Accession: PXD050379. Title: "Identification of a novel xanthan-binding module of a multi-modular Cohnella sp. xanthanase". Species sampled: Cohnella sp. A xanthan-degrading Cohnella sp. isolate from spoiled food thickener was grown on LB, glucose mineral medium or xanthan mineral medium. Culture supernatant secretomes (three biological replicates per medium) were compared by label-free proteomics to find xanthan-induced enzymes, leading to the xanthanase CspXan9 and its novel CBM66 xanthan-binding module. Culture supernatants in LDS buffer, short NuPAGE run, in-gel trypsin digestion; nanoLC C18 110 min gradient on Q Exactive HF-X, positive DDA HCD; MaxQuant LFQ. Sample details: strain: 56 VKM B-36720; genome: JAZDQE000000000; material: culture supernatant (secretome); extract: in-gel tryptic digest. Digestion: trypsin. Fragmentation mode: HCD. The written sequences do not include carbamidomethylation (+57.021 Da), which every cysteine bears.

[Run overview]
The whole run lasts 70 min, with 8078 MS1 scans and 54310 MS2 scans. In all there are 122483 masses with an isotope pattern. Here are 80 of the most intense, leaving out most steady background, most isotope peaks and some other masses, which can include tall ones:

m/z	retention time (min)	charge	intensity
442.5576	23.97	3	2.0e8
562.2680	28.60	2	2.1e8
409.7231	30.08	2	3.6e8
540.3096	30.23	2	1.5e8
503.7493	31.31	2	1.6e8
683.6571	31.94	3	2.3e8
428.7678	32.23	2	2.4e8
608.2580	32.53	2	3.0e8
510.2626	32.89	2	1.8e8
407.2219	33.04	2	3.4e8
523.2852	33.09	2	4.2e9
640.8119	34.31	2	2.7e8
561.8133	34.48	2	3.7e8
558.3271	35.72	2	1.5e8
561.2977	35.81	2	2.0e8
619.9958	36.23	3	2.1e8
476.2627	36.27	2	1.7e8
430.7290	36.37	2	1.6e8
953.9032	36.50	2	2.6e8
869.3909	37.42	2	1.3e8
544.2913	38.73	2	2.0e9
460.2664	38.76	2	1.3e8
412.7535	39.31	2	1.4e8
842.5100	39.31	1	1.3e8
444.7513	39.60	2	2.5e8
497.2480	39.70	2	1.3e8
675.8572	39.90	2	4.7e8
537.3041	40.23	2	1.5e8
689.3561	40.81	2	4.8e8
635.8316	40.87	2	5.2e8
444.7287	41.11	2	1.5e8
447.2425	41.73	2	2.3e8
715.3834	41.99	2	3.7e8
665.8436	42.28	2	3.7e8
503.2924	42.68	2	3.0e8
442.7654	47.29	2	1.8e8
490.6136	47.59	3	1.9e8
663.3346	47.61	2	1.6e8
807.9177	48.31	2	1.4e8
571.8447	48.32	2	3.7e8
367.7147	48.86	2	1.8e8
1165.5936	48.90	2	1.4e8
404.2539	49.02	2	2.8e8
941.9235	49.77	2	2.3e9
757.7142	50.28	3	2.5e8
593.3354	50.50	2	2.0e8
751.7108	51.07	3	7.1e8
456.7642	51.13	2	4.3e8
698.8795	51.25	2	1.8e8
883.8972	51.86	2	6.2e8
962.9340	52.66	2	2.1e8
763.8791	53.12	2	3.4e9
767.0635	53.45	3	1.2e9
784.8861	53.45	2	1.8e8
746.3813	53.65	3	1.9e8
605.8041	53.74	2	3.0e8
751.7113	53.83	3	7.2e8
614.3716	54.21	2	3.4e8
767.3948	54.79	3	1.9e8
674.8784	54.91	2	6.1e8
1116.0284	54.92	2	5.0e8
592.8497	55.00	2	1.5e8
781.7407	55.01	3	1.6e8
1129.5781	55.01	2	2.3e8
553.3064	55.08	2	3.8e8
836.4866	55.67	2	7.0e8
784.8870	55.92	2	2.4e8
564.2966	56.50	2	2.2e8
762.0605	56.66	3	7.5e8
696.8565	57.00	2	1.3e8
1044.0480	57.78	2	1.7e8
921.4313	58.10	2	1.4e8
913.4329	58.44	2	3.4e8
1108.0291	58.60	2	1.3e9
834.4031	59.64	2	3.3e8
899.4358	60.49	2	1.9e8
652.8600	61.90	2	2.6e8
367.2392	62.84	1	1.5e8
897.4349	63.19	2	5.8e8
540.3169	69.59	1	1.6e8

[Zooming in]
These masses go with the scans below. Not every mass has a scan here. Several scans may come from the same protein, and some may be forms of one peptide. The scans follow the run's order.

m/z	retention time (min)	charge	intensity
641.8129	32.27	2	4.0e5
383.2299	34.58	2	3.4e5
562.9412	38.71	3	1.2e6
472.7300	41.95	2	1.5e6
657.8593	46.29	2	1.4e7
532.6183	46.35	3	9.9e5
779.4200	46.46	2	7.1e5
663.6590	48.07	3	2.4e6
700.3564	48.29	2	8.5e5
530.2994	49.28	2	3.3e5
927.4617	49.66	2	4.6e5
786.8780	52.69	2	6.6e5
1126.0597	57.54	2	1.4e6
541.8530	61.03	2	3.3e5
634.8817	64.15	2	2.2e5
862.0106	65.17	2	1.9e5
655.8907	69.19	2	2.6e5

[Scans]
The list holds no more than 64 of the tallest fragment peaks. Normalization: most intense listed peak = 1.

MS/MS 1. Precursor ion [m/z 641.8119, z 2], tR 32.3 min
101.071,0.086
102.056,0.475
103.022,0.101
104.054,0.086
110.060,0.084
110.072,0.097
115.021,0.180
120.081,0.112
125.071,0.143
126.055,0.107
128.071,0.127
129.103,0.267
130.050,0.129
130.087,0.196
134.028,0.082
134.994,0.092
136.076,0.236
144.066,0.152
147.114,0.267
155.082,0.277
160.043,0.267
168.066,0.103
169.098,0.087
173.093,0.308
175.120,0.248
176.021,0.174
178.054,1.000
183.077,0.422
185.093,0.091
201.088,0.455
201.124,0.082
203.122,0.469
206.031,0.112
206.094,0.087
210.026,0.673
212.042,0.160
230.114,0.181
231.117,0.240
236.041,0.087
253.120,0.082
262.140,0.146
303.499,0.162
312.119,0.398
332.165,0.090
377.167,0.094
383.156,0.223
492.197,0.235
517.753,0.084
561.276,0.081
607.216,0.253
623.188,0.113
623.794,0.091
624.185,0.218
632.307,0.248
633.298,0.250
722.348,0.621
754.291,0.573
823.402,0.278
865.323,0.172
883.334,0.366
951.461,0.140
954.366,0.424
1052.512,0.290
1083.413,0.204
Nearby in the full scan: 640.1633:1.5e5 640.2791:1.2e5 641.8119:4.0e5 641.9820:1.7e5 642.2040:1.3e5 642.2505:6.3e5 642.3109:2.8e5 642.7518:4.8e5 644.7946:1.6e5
First choice: MVTQTPTGEYR (secure, 99%)
Assigned peaks: 101.071 (Imm-Q); 102.056 (Imm-E); 104.054 (Imm-M); 136.076 (Imm-Y); 175.120 (y1); 203.122 (a2); 231.117 (b2); 332.165 (b3); 517.753 (y9-H2O²⁺); 561.276 (b5); 633.298 (parent-NH3²⁺); 722.348 (y6); 823.402 (y7); 951.461 (y8); 1052.512 (y9)

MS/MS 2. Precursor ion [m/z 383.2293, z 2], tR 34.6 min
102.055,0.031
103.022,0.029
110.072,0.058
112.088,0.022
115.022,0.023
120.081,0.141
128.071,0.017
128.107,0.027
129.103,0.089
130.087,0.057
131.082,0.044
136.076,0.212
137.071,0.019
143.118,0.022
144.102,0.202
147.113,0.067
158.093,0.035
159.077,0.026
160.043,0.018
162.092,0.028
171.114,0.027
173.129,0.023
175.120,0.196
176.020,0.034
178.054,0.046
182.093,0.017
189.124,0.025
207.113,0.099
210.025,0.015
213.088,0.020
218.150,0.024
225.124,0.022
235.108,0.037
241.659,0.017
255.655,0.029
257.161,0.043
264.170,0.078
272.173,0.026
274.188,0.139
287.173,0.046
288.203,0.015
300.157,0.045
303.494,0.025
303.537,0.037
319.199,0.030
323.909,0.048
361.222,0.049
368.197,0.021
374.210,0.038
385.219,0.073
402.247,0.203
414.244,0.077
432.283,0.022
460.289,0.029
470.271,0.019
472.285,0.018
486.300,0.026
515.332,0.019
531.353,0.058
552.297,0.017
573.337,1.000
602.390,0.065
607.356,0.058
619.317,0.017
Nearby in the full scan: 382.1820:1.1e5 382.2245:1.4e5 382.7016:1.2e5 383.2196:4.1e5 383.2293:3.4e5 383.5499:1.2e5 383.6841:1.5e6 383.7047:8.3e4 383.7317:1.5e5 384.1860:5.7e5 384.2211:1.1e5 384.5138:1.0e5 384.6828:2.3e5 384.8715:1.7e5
First choice: YAVLTAK (probable, 95%)
Assigned peaks: 129.103 (y1-H2O); 130.087 (y1-NH3); 136.076 (Imm-Y); 147.113 (y1); 207.113 (a2); 218.150 (y2); 235.108 (b2); 319.199 (y3); 432.283 (y4); 531.353 (y5); 602.390 (y6)

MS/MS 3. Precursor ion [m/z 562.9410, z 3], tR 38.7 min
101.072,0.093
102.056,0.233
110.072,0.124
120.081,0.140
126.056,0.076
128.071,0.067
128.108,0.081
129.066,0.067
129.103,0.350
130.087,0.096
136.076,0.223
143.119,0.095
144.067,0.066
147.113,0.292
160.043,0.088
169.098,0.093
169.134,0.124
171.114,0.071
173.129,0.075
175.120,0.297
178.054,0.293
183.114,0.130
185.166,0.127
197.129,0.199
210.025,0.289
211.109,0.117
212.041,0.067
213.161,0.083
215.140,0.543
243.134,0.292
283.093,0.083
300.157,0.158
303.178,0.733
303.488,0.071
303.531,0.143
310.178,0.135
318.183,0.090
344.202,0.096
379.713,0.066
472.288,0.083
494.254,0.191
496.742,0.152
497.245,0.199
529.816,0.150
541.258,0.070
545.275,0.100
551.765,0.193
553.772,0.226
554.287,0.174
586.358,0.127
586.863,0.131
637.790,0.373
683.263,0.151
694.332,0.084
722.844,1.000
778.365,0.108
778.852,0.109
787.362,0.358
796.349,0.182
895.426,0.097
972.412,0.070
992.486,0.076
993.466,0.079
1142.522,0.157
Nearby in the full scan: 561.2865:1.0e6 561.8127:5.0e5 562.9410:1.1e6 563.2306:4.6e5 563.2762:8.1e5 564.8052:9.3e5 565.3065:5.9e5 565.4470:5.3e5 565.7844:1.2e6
First choice: LEGLGDN[Deamidated]ANDLRDQR (favoured, 75%); IEGLGDN[Deamidated]ANDLRDQR (outside chance, 15%)
Assigned peaks, assuming the first: 101.072 (Imm-Q); 102.056 (Imm-E); 143.119 (internal GL-CO); 171.114 (internal GL); 175.120 (y1); 215.140 (a2); 243.134 (b2); 300.157 (b3); 303.178 (y2); 344.202 (y5²⁺); 494.254 (y8²⁺); 551.765 (y9²⁺); 637.790 (y11²⁺); 694.332 (y12²⁺); 722.844 (y13²⁺); 778.365 (y14-H2O²⁺); 778.852 (y14-NH3²⁺); 787.362 (y14²⁺)

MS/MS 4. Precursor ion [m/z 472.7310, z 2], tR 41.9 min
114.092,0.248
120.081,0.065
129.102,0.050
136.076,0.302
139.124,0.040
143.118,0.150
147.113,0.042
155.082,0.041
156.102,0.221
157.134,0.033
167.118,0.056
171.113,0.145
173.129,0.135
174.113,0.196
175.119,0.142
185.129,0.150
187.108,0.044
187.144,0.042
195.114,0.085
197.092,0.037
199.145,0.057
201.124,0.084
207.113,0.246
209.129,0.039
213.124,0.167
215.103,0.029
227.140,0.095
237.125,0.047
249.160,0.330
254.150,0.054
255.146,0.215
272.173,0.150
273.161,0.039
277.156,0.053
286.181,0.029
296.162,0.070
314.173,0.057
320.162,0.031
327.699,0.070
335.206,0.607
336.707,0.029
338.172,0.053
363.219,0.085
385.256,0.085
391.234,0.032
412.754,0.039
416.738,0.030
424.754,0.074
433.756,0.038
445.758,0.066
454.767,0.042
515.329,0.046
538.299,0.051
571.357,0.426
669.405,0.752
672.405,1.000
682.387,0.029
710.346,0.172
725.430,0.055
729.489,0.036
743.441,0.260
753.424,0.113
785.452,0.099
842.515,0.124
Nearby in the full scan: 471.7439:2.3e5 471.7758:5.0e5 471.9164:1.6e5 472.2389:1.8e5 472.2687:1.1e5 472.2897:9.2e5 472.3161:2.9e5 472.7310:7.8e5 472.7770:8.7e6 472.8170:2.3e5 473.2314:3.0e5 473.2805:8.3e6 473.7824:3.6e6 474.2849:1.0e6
First choice: SFGDYSIR (probable, 90%)
Assigned peaks: 120.081 (Imm-F); 136.076 (Imm-Y); 175.119 (y1); 207.113 (a2); 538.299 (y4); 710.346 (y6)

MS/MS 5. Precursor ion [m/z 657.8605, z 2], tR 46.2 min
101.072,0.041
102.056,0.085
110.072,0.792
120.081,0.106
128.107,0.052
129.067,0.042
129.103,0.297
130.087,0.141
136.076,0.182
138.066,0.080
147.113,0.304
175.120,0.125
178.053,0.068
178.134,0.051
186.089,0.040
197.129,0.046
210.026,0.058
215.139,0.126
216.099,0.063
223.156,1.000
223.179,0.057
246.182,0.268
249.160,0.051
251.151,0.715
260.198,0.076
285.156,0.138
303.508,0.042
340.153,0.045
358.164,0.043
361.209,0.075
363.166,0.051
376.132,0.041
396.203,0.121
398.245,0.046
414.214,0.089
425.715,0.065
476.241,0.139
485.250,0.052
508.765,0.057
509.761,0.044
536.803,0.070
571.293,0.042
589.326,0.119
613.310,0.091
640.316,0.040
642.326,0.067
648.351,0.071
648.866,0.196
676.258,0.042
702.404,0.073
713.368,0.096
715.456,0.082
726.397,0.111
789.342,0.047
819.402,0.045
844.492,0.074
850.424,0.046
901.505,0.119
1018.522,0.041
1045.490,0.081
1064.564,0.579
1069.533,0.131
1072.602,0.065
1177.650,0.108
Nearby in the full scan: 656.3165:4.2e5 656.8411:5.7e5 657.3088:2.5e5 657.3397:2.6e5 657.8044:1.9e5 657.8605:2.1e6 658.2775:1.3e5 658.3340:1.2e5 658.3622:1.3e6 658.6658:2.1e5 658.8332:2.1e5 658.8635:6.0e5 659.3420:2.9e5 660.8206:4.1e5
First choice: HIYAQLIDDVK (secure, 99%)
Assigned peaks: 101.072 (Imm-Q); 110.072 (Imm-H); 129.103 (y1-H2O); 130.087 (y1-NH3); 136.076 (Imm-Y); 147.113 (y1); 223.156 (a2); 246.182 (y2); 251.151 (b2); 361.209 (y3); 363.166 (internal YAQ); 396.203 (b3-H2O); 414.214 (b3); 476.241 (y4); 485.250 (b4); 589.326 (y5); 613.310 (b5); 702.404 (y6); 726.397 (b6); 901.505 (y8); 1064.564 (y9); 1069.533 (b9); 1177.650 (y10)

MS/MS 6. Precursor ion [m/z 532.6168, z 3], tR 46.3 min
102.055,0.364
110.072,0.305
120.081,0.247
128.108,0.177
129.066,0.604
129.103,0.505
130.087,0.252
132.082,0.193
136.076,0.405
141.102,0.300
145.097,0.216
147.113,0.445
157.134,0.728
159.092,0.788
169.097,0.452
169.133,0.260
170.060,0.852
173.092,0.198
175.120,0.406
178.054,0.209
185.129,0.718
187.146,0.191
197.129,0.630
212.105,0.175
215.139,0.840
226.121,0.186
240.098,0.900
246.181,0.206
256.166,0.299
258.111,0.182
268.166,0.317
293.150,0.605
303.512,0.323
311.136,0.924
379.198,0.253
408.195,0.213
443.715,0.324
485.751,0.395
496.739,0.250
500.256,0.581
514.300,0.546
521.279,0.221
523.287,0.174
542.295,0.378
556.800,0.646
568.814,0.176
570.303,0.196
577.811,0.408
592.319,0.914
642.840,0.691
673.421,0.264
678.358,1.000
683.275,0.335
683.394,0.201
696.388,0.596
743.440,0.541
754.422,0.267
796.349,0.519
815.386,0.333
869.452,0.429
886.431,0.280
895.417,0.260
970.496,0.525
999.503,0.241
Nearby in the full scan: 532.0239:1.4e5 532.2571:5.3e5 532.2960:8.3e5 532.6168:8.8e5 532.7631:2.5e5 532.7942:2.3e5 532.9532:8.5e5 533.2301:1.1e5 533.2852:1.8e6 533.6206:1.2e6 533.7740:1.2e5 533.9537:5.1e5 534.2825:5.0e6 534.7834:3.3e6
First choice: EQALALTDALNHTAK (probable, 90%)
Assigned peaks: 102.055 (a1); 110.072 (Imm-H); 129.103 (y1-H2O); 130.087 (y1-NH3); 147.113 (y1); 240.098 (b2-H2O); 256.166 (internal ALA); 258.111 (b2); 311.136 (b3-H2O); 485.751 (y9²⁺); 542.295 (y10²⁺); 568.814 (y11-H2O²⁺); 570.303 (y5); 577.811 (y11²⁺); 683.394 (y6); 754.422 (y7); 869.452 (y8); 970.496 (y9)

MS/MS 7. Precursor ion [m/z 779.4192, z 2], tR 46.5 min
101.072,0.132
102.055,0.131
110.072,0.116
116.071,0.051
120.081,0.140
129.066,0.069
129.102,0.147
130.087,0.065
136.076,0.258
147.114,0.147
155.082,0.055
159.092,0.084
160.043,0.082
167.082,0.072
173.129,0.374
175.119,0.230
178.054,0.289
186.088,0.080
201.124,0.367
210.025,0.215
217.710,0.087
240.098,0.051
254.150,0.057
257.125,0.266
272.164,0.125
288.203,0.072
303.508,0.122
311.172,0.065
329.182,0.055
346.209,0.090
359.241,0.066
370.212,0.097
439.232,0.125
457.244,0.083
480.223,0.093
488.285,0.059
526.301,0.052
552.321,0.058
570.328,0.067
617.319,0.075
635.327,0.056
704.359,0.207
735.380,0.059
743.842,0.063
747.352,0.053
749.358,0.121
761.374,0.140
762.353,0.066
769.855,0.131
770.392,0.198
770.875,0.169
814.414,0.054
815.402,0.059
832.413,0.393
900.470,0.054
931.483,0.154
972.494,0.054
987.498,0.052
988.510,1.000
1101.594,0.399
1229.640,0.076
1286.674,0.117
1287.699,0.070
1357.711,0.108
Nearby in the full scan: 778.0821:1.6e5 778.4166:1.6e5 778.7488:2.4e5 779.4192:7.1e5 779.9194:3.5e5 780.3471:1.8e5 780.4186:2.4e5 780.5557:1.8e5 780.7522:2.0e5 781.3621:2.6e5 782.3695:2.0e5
First choice: SIAGQLGVQSEEAIR (secure, 99%)
Assigned peaks: 101.072 (Imm-Q); 102.055 (Imm-E); 129.066 (internal AG); 173.129 (a2); 175.119 (y1); 186.088 (internal GQ); 201.124 (b2); 254.150 (b3-H2O); 257.125 (internal AGQ); 272.164 (b3); 288.203 (y2); 311.172 (b4-H2O); 329.182 (b4); 359.241 (y3); 370.212 (internal IAGQ); 439.232 (b5-H2O); 457.244 (b5); 488.285 (y4); 552.321 (b6-H2O); 570.328 (b6); 635.327 (y12-NH3²⁺); 704.359 (y6); 814.414 (y7-H2O); 832.413 (y7); 931.483 (y8); 988.510 (y9); 1101.594 (y10); 1229.640 (y11); 1286.674 (y12); 1357.711 (y13)

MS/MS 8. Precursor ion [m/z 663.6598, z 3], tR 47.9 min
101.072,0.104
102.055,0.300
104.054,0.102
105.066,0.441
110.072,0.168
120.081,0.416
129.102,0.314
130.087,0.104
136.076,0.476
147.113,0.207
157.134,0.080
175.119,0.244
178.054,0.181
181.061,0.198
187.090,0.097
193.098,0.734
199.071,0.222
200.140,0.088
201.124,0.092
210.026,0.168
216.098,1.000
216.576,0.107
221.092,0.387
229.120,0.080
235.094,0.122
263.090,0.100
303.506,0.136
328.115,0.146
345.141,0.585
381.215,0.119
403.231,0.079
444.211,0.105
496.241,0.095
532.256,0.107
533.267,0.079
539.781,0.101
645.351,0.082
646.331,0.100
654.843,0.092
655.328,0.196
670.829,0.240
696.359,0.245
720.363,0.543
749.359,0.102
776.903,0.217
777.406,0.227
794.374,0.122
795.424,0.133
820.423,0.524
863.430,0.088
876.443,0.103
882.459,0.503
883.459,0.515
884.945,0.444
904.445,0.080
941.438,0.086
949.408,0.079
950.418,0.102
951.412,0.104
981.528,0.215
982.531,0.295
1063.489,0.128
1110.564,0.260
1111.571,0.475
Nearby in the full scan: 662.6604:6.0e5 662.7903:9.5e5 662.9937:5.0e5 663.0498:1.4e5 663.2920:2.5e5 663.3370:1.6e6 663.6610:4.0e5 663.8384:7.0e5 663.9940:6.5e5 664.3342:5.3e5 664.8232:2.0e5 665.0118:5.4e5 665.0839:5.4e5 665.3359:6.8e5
First choice: GYESIVFDRGGYLYHGR (secure, 99%)
Assigned peaks: 102.055 (Imm-E); 110.072 (Imm-H); 120.081 (Imm-F); 136.076 (Imm-Y); 175.119 (y1); 193.098 (a2); 221.092 (b2); 539.781 (y9²⁺); 645.351 (y5); 670.829 (y11²⁺); 720.363 (y12²⁺); 776.903 (y13²⁺); 777.406 (y13²⁺ 13C); 820.423 (y14²⁺); 884.945 (y15²⁺)

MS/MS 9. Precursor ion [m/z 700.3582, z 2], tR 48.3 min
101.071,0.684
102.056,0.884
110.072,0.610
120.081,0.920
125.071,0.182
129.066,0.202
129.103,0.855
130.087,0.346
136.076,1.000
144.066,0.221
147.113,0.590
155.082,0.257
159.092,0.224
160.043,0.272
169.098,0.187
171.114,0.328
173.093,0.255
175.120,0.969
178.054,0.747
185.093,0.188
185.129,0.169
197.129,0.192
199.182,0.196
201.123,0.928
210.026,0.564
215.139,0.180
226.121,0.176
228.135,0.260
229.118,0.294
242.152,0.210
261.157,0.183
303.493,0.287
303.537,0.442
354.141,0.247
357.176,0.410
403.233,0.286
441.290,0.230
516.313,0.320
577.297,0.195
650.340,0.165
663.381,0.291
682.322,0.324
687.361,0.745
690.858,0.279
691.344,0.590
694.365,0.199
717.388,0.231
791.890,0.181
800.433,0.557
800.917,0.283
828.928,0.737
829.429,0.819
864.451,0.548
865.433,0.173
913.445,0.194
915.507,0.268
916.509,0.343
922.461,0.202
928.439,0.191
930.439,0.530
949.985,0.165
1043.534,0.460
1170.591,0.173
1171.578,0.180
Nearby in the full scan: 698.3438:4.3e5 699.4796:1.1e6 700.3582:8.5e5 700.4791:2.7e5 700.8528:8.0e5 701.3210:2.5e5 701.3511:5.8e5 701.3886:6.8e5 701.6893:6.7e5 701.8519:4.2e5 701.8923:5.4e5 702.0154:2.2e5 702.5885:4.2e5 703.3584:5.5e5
First choice: DIQLNEPQWTR (favoured, 70%); other (outside chance, 30%)
Assigned peaks: 101.071 (Imm-Q); 102.056 (Imm-E); 159.092 (Imm-W); 175.120 (y1); 201.123 (a2); 229.118 (b2); 357.176 (b3); 577.297 (y9-H2O²⁺); 687.361 (y5); 691.344 (parent-H2O²⁺); 930.439 (y7); 1043.534 (y8); 1171.578 (y9)

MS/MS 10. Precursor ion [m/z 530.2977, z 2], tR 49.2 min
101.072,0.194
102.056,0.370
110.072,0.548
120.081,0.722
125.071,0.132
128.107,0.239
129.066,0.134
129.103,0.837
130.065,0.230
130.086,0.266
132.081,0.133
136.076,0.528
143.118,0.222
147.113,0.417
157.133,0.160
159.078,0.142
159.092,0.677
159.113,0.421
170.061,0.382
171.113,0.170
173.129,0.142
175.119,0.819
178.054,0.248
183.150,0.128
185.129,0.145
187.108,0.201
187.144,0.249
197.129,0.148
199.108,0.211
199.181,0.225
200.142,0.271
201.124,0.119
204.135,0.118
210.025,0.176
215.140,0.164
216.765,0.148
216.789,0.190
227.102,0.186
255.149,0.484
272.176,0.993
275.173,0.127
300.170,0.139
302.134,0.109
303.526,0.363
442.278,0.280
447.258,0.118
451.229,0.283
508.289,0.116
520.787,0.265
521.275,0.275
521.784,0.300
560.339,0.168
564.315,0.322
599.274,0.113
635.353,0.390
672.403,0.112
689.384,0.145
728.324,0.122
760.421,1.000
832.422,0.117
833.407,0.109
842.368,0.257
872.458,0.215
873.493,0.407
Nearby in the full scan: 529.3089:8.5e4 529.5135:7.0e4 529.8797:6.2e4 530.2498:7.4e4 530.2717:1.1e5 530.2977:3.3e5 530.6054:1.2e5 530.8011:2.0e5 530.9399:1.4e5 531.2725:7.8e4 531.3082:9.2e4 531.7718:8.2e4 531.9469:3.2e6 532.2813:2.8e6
First choice: unassigned

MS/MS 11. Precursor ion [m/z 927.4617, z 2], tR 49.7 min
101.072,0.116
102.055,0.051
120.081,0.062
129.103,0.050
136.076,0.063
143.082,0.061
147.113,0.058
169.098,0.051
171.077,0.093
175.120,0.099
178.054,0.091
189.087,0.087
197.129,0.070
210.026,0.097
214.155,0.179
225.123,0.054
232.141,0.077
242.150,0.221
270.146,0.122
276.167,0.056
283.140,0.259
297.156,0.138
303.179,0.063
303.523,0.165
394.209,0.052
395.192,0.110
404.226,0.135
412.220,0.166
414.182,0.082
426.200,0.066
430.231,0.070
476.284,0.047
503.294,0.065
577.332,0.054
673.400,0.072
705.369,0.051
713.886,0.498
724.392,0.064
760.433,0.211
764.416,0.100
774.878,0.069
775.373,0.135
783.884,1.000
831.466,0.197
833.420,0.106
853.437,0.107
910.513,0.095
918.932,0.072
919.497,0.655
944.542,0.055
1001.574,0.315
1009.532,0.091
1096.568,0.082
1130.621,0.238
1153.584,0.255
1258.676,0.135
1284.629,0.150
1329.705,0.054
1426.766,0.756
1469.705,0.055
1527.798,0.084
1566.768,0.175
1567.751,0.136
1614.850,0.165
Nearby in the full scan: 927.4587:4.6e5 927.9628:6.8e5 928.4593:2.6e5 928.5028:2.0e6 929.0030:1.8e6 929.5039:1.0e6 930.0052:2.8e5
First choice: STVPGQMGSGVEFTSITR (secure, 99%)
Assigned peaks: 101.072 (Imm-Q); 102.055 (Imm-E); 120.081 (Imm-F); 171.077 (b2-H2O); 175.120 (y1); 189.087 (b2); 270.146 (b3-H2O); 276.167 (y2); 283.140 (internal PGQ); 414.182 (internal PGQM); 476.284 (y4); 577.332 (y5); 724.392 (y6); 774.878 (y15-H2O²⁺); 775.373 (y15-NH3²⁺); 783.884 (y15²⁺); 833.420 (y16²⁺); 853.437 (y7); 1009.532 (y9); 1096.568 (y10); 1153.584 (y11); 1284.629 (y12); 1469.705 (y14); 1566.768 (y15)

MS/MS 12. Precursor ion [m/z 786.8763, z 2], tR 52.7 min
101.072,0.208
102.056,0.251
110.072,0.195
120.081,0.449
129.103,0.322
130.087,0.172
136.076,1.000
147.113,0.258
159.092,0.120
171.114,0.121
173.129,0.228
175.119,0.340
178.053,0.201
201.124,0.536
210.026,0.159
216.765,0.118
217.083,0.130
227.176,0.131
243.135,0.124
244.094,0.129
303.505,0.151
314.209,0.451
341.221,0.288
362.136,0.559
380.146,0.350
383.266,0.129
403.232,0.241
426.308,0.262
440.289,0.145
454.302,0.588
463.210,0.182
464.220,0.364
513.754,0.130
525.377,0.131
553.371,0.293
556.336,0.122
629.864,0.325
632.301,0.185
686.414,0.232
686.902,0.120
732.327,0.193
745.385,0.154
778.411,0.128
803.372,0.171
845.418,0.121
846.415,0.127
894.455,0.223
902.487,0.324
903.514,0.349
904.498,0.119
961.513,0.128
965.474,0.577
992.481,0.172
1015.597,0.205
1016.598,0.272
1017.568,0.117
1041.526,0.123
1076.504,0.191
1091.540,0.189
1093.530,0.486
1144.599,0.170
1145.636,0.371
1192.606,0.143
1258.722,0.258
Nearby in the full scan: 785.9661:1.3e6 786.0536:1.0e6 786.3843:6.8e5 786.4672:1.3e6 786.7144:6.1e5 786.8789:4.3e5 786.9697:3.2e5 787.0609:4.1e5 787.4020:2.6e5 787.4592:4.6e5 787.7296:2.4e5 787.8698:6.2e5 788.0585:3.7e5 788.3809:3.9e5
First choice: DTYVQGYINDLDR selected as M+1 (secure, 99%)
Assigned peaks: 101.072 (Imm-Q); 136.076 (Imm-Y); 175.119 (y1); 217.083 (b2); 362.136 (b3-H2O); 380.146 (b3); 403.232 (y3); 632.301 (y5); 745.385 (y6); 965.474 (y8); 1076.504 (y9-NH3); 1093.530 (y9); 1192.606 (y10)

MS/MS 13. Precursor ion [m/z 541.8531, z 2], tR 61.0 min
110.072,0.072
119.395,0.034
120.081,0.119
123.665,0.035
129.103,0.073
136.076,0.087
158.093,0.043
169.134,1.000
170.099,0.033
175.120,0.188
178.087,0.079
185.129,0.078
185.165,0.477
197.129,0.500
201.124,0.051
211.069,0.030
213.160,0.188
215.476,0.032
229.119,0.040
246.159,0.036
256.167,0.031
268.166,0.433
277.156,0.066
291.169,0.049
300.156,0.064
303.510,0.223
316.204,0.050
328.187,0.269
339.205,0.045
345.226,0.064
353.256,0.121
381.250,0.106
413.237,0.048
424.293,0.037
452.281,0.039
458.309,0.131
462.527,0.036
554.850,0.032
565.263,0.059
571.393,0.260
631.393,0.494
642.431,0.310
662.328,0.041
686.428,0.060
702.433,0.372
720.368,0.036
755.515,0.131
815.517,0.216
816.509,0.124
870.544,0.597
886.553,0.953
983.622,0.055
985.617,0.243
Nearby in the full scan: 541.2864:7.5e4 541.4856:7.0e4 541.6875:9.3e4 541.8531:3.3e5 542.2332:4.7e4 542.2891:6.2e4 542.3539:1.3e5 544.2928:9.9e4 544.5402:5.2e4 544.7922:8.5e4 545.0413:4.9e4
First choice: VLDLAILVAR (secure, 99%)
Assigned peaks: 158.093 (y1-NH3); 175.120 (y1); 185.165 (a2); 213.160 (b2); 246.159 (y2); 300.156 (internal DLA); 328.187 (b3); 345.226 (y3); 413.237 (internal LDLA); 458.309 (y4); 571.393 (y5); 642.431 (y6); 755.515 (y7); 870.544 (y8); 983.622 (y9)

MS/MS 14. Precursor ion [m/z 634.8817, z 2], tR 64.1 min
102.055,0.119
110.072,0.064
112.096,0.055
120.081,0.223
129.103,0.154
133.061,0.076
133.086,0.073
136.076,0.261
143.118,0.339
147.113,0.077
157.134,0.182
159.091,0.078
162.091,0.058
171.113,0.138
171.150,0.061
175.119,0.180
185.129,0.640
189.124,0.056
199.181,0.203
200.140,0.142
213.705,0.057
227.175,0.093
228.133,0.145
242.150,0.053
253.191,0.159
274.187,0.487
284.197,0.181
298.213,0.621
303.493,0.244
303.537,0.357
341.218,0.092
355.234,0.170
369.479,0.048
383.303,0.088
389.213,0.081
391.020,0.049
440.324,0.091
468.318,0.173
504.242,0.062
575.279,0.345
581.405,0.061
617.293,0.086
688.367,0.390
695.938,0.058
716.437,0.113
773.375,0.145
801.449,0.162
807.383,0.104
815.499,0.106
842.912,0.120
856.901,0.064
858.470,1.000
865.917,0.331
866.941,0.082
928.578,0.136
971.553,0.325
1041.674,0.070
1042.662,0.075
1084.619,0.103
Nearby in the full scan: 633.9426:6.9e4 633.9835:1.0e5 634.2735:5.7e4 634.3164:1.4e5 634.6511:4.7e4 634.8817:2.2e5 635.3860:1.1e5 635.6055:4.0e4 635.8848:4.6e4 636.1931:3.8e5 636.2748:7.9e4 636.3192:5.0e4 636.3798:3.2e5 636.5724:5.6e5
First choice: LALLGLIADDVR (secure, 99%)
Assigned peaks: 143.118 (internal LG-CO); 157.134 (a2); 171.113 (internal LG); 175.119 (y1); 185.129 (b2); 199.181 (internal LL-CO); 227.175 (internal LL); 274.187 (y2); 284.197 (internal LLG); 298.213 (b3); 355.234 (internal ALLG); 389.213 (y3); 440.324 (a5); 468.318 (b5); 504.242 (y4); 575.279 (y5); 581.405 (b6); 688.367 (y6); 801.449 (y7); 858.470 (y8); 971.553 (y9)

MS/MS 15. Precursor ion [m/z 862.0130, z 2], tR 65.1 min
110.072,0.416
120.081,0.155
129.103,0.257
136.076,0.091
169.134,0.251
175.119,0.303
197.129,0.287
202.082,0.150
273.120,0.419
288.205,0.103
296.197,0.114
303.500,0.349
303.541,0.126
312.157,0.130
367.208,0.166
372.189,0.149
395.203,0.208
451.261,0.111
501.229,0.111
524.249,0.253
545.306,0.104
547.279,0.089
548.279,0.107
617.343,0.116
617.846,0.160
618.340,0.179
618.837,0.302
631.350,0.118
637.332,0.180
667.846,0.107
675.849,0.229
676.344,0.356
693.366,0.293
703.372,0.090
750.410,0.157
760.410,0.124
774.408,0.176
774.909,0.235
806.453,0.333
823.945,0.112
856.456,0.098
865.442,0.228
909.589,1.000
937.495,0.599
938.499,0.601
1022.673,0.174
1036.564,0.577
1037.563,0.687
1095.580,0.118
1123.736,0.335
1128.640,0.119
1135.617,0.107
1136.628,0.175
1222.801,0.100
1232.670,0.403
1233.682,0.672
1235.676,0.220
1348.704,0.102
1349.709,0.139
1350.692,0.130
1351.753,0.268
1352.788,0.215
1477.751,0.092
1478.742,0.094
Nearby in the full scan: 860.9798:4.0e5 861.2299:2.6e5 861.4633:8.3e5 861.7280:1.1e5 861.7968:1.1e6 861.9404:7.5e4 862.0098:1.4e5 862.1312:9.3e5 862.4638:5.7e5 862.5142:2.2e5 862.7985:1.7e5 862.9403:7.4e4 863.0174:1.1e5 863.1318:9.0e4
First choice: unidentified

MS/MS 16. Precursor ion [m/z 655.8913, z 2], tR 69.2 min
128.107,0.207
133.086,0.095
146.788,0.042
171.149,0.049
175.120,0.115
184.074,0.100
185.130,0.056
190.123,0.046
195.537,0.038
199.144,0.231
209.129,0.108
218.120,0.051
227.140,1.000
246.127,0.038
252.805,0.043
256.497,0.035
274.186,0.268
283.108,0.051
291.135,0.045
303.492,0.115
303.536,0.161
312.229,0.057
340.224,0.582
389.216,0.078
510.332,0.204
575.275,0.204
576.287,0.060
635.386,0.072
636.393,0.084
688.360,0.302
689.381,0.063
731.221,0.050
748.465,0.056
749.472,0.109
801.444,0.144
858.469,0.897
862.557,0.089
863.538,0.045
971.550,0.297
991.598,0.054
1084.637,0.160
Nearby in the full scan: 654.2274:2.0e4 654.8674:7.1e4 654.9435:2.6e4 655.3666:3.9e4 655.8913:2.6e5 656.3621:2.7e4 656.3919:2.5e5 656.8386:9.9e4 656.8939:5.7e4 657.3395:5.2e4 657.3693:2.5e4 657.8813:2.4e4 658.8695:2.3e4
Relative to scan 14, this peptide measures about 42.02 Da heavier. The peaks in common include that scan's y1, y2, y3, y5, y6, y7, y8 and y9. Moved by the same mass: scan 14's b3 to 340.224, b5 to 510.332.
First choice: [Acetyl]-LALLGLIADDVR (probable, 85%); other (outside chance, 15%)
Assigned peaks: 128.107 (a1); 175.120 (y1); 185.130 (internal AL); 199.144 (a2); 209.129 (b2-H2O); 227.140 (b2); 274.186 (y2); 312.229 (a3); 340.224 (b3); 389.216 (y3); 510.332 (b5); 575.275 (y5); 688.360 (y6); 801.444 (y7); 858.469 (y8); 971.550 (y9); 1084.637 (y10)

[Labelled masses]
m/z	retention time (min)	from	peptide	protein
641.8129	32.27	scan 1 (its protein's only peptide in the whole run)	MVTQTPTGEYR	L,D-transpeptidase (A0ABT6TC85) (rests on one peptide)
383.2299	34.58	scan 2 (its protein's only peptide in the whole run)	YAVLTAK	alpha-L-fucosidase (A0A3D9I2X5) (rests on one peptide)
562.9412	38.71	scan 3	LEGLGDN[Deamidated]ANDLRDQR (I or L uncertain)	flgK
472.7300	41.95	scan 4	SFGDYSIR	flgK
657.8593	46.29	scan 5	HIYAQLIDDVK	rplR
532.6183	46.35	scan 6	EQALALTDALNHTAK	flgK
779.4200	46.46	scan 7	SIAGQLGVQSEEAIR	flgK
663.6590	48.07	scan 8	GYESIVFDRGGYLYHGR	rplR
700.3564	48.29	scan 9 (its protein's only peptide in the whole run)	DIQLNEPQWTR (uncertain)	Acylpyruvate hydrolase (A0A3D9KUA5), if the peptide is right (rests on one peptide)
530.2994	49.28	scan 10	no label	-
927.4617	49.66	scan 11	STVPGQMGSGVEFTSITR	flgK
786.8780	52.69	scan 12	DTYVQGYINDLDR selected as M+1	flgK
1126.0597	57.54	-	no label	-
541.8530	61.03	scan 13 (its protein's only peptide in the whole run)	VLDLAILVAR	DUF6530 family protein (A0ABT6TJ28) (rests on one peptide)
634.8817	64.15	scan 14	LALLGLIADDVR	glyS
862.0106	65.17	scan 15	no label	-
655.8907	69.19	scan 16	[Acetyl]-LALLGLIADDVR	glyS

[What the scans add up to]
- Scans 3, 4, 6, 7, 11 and 12: 6 peptides of Flagellar hook-associated protein 1 (flgK, A0ABT6TVU5, Cohnella hashimotonis). These scans cover residues 58-75, 91-98, 146-160, 197-211, 279-291 and 445-459 of its 523 residues.
- Scans 5 and 8: 2 peptides of Large ribosomal subunit protein uL18 (rplR, A0ABT6T9A5, Cohnella hashimotonis). These scans cover residues 39-49 and 90-106 of its 121 residues.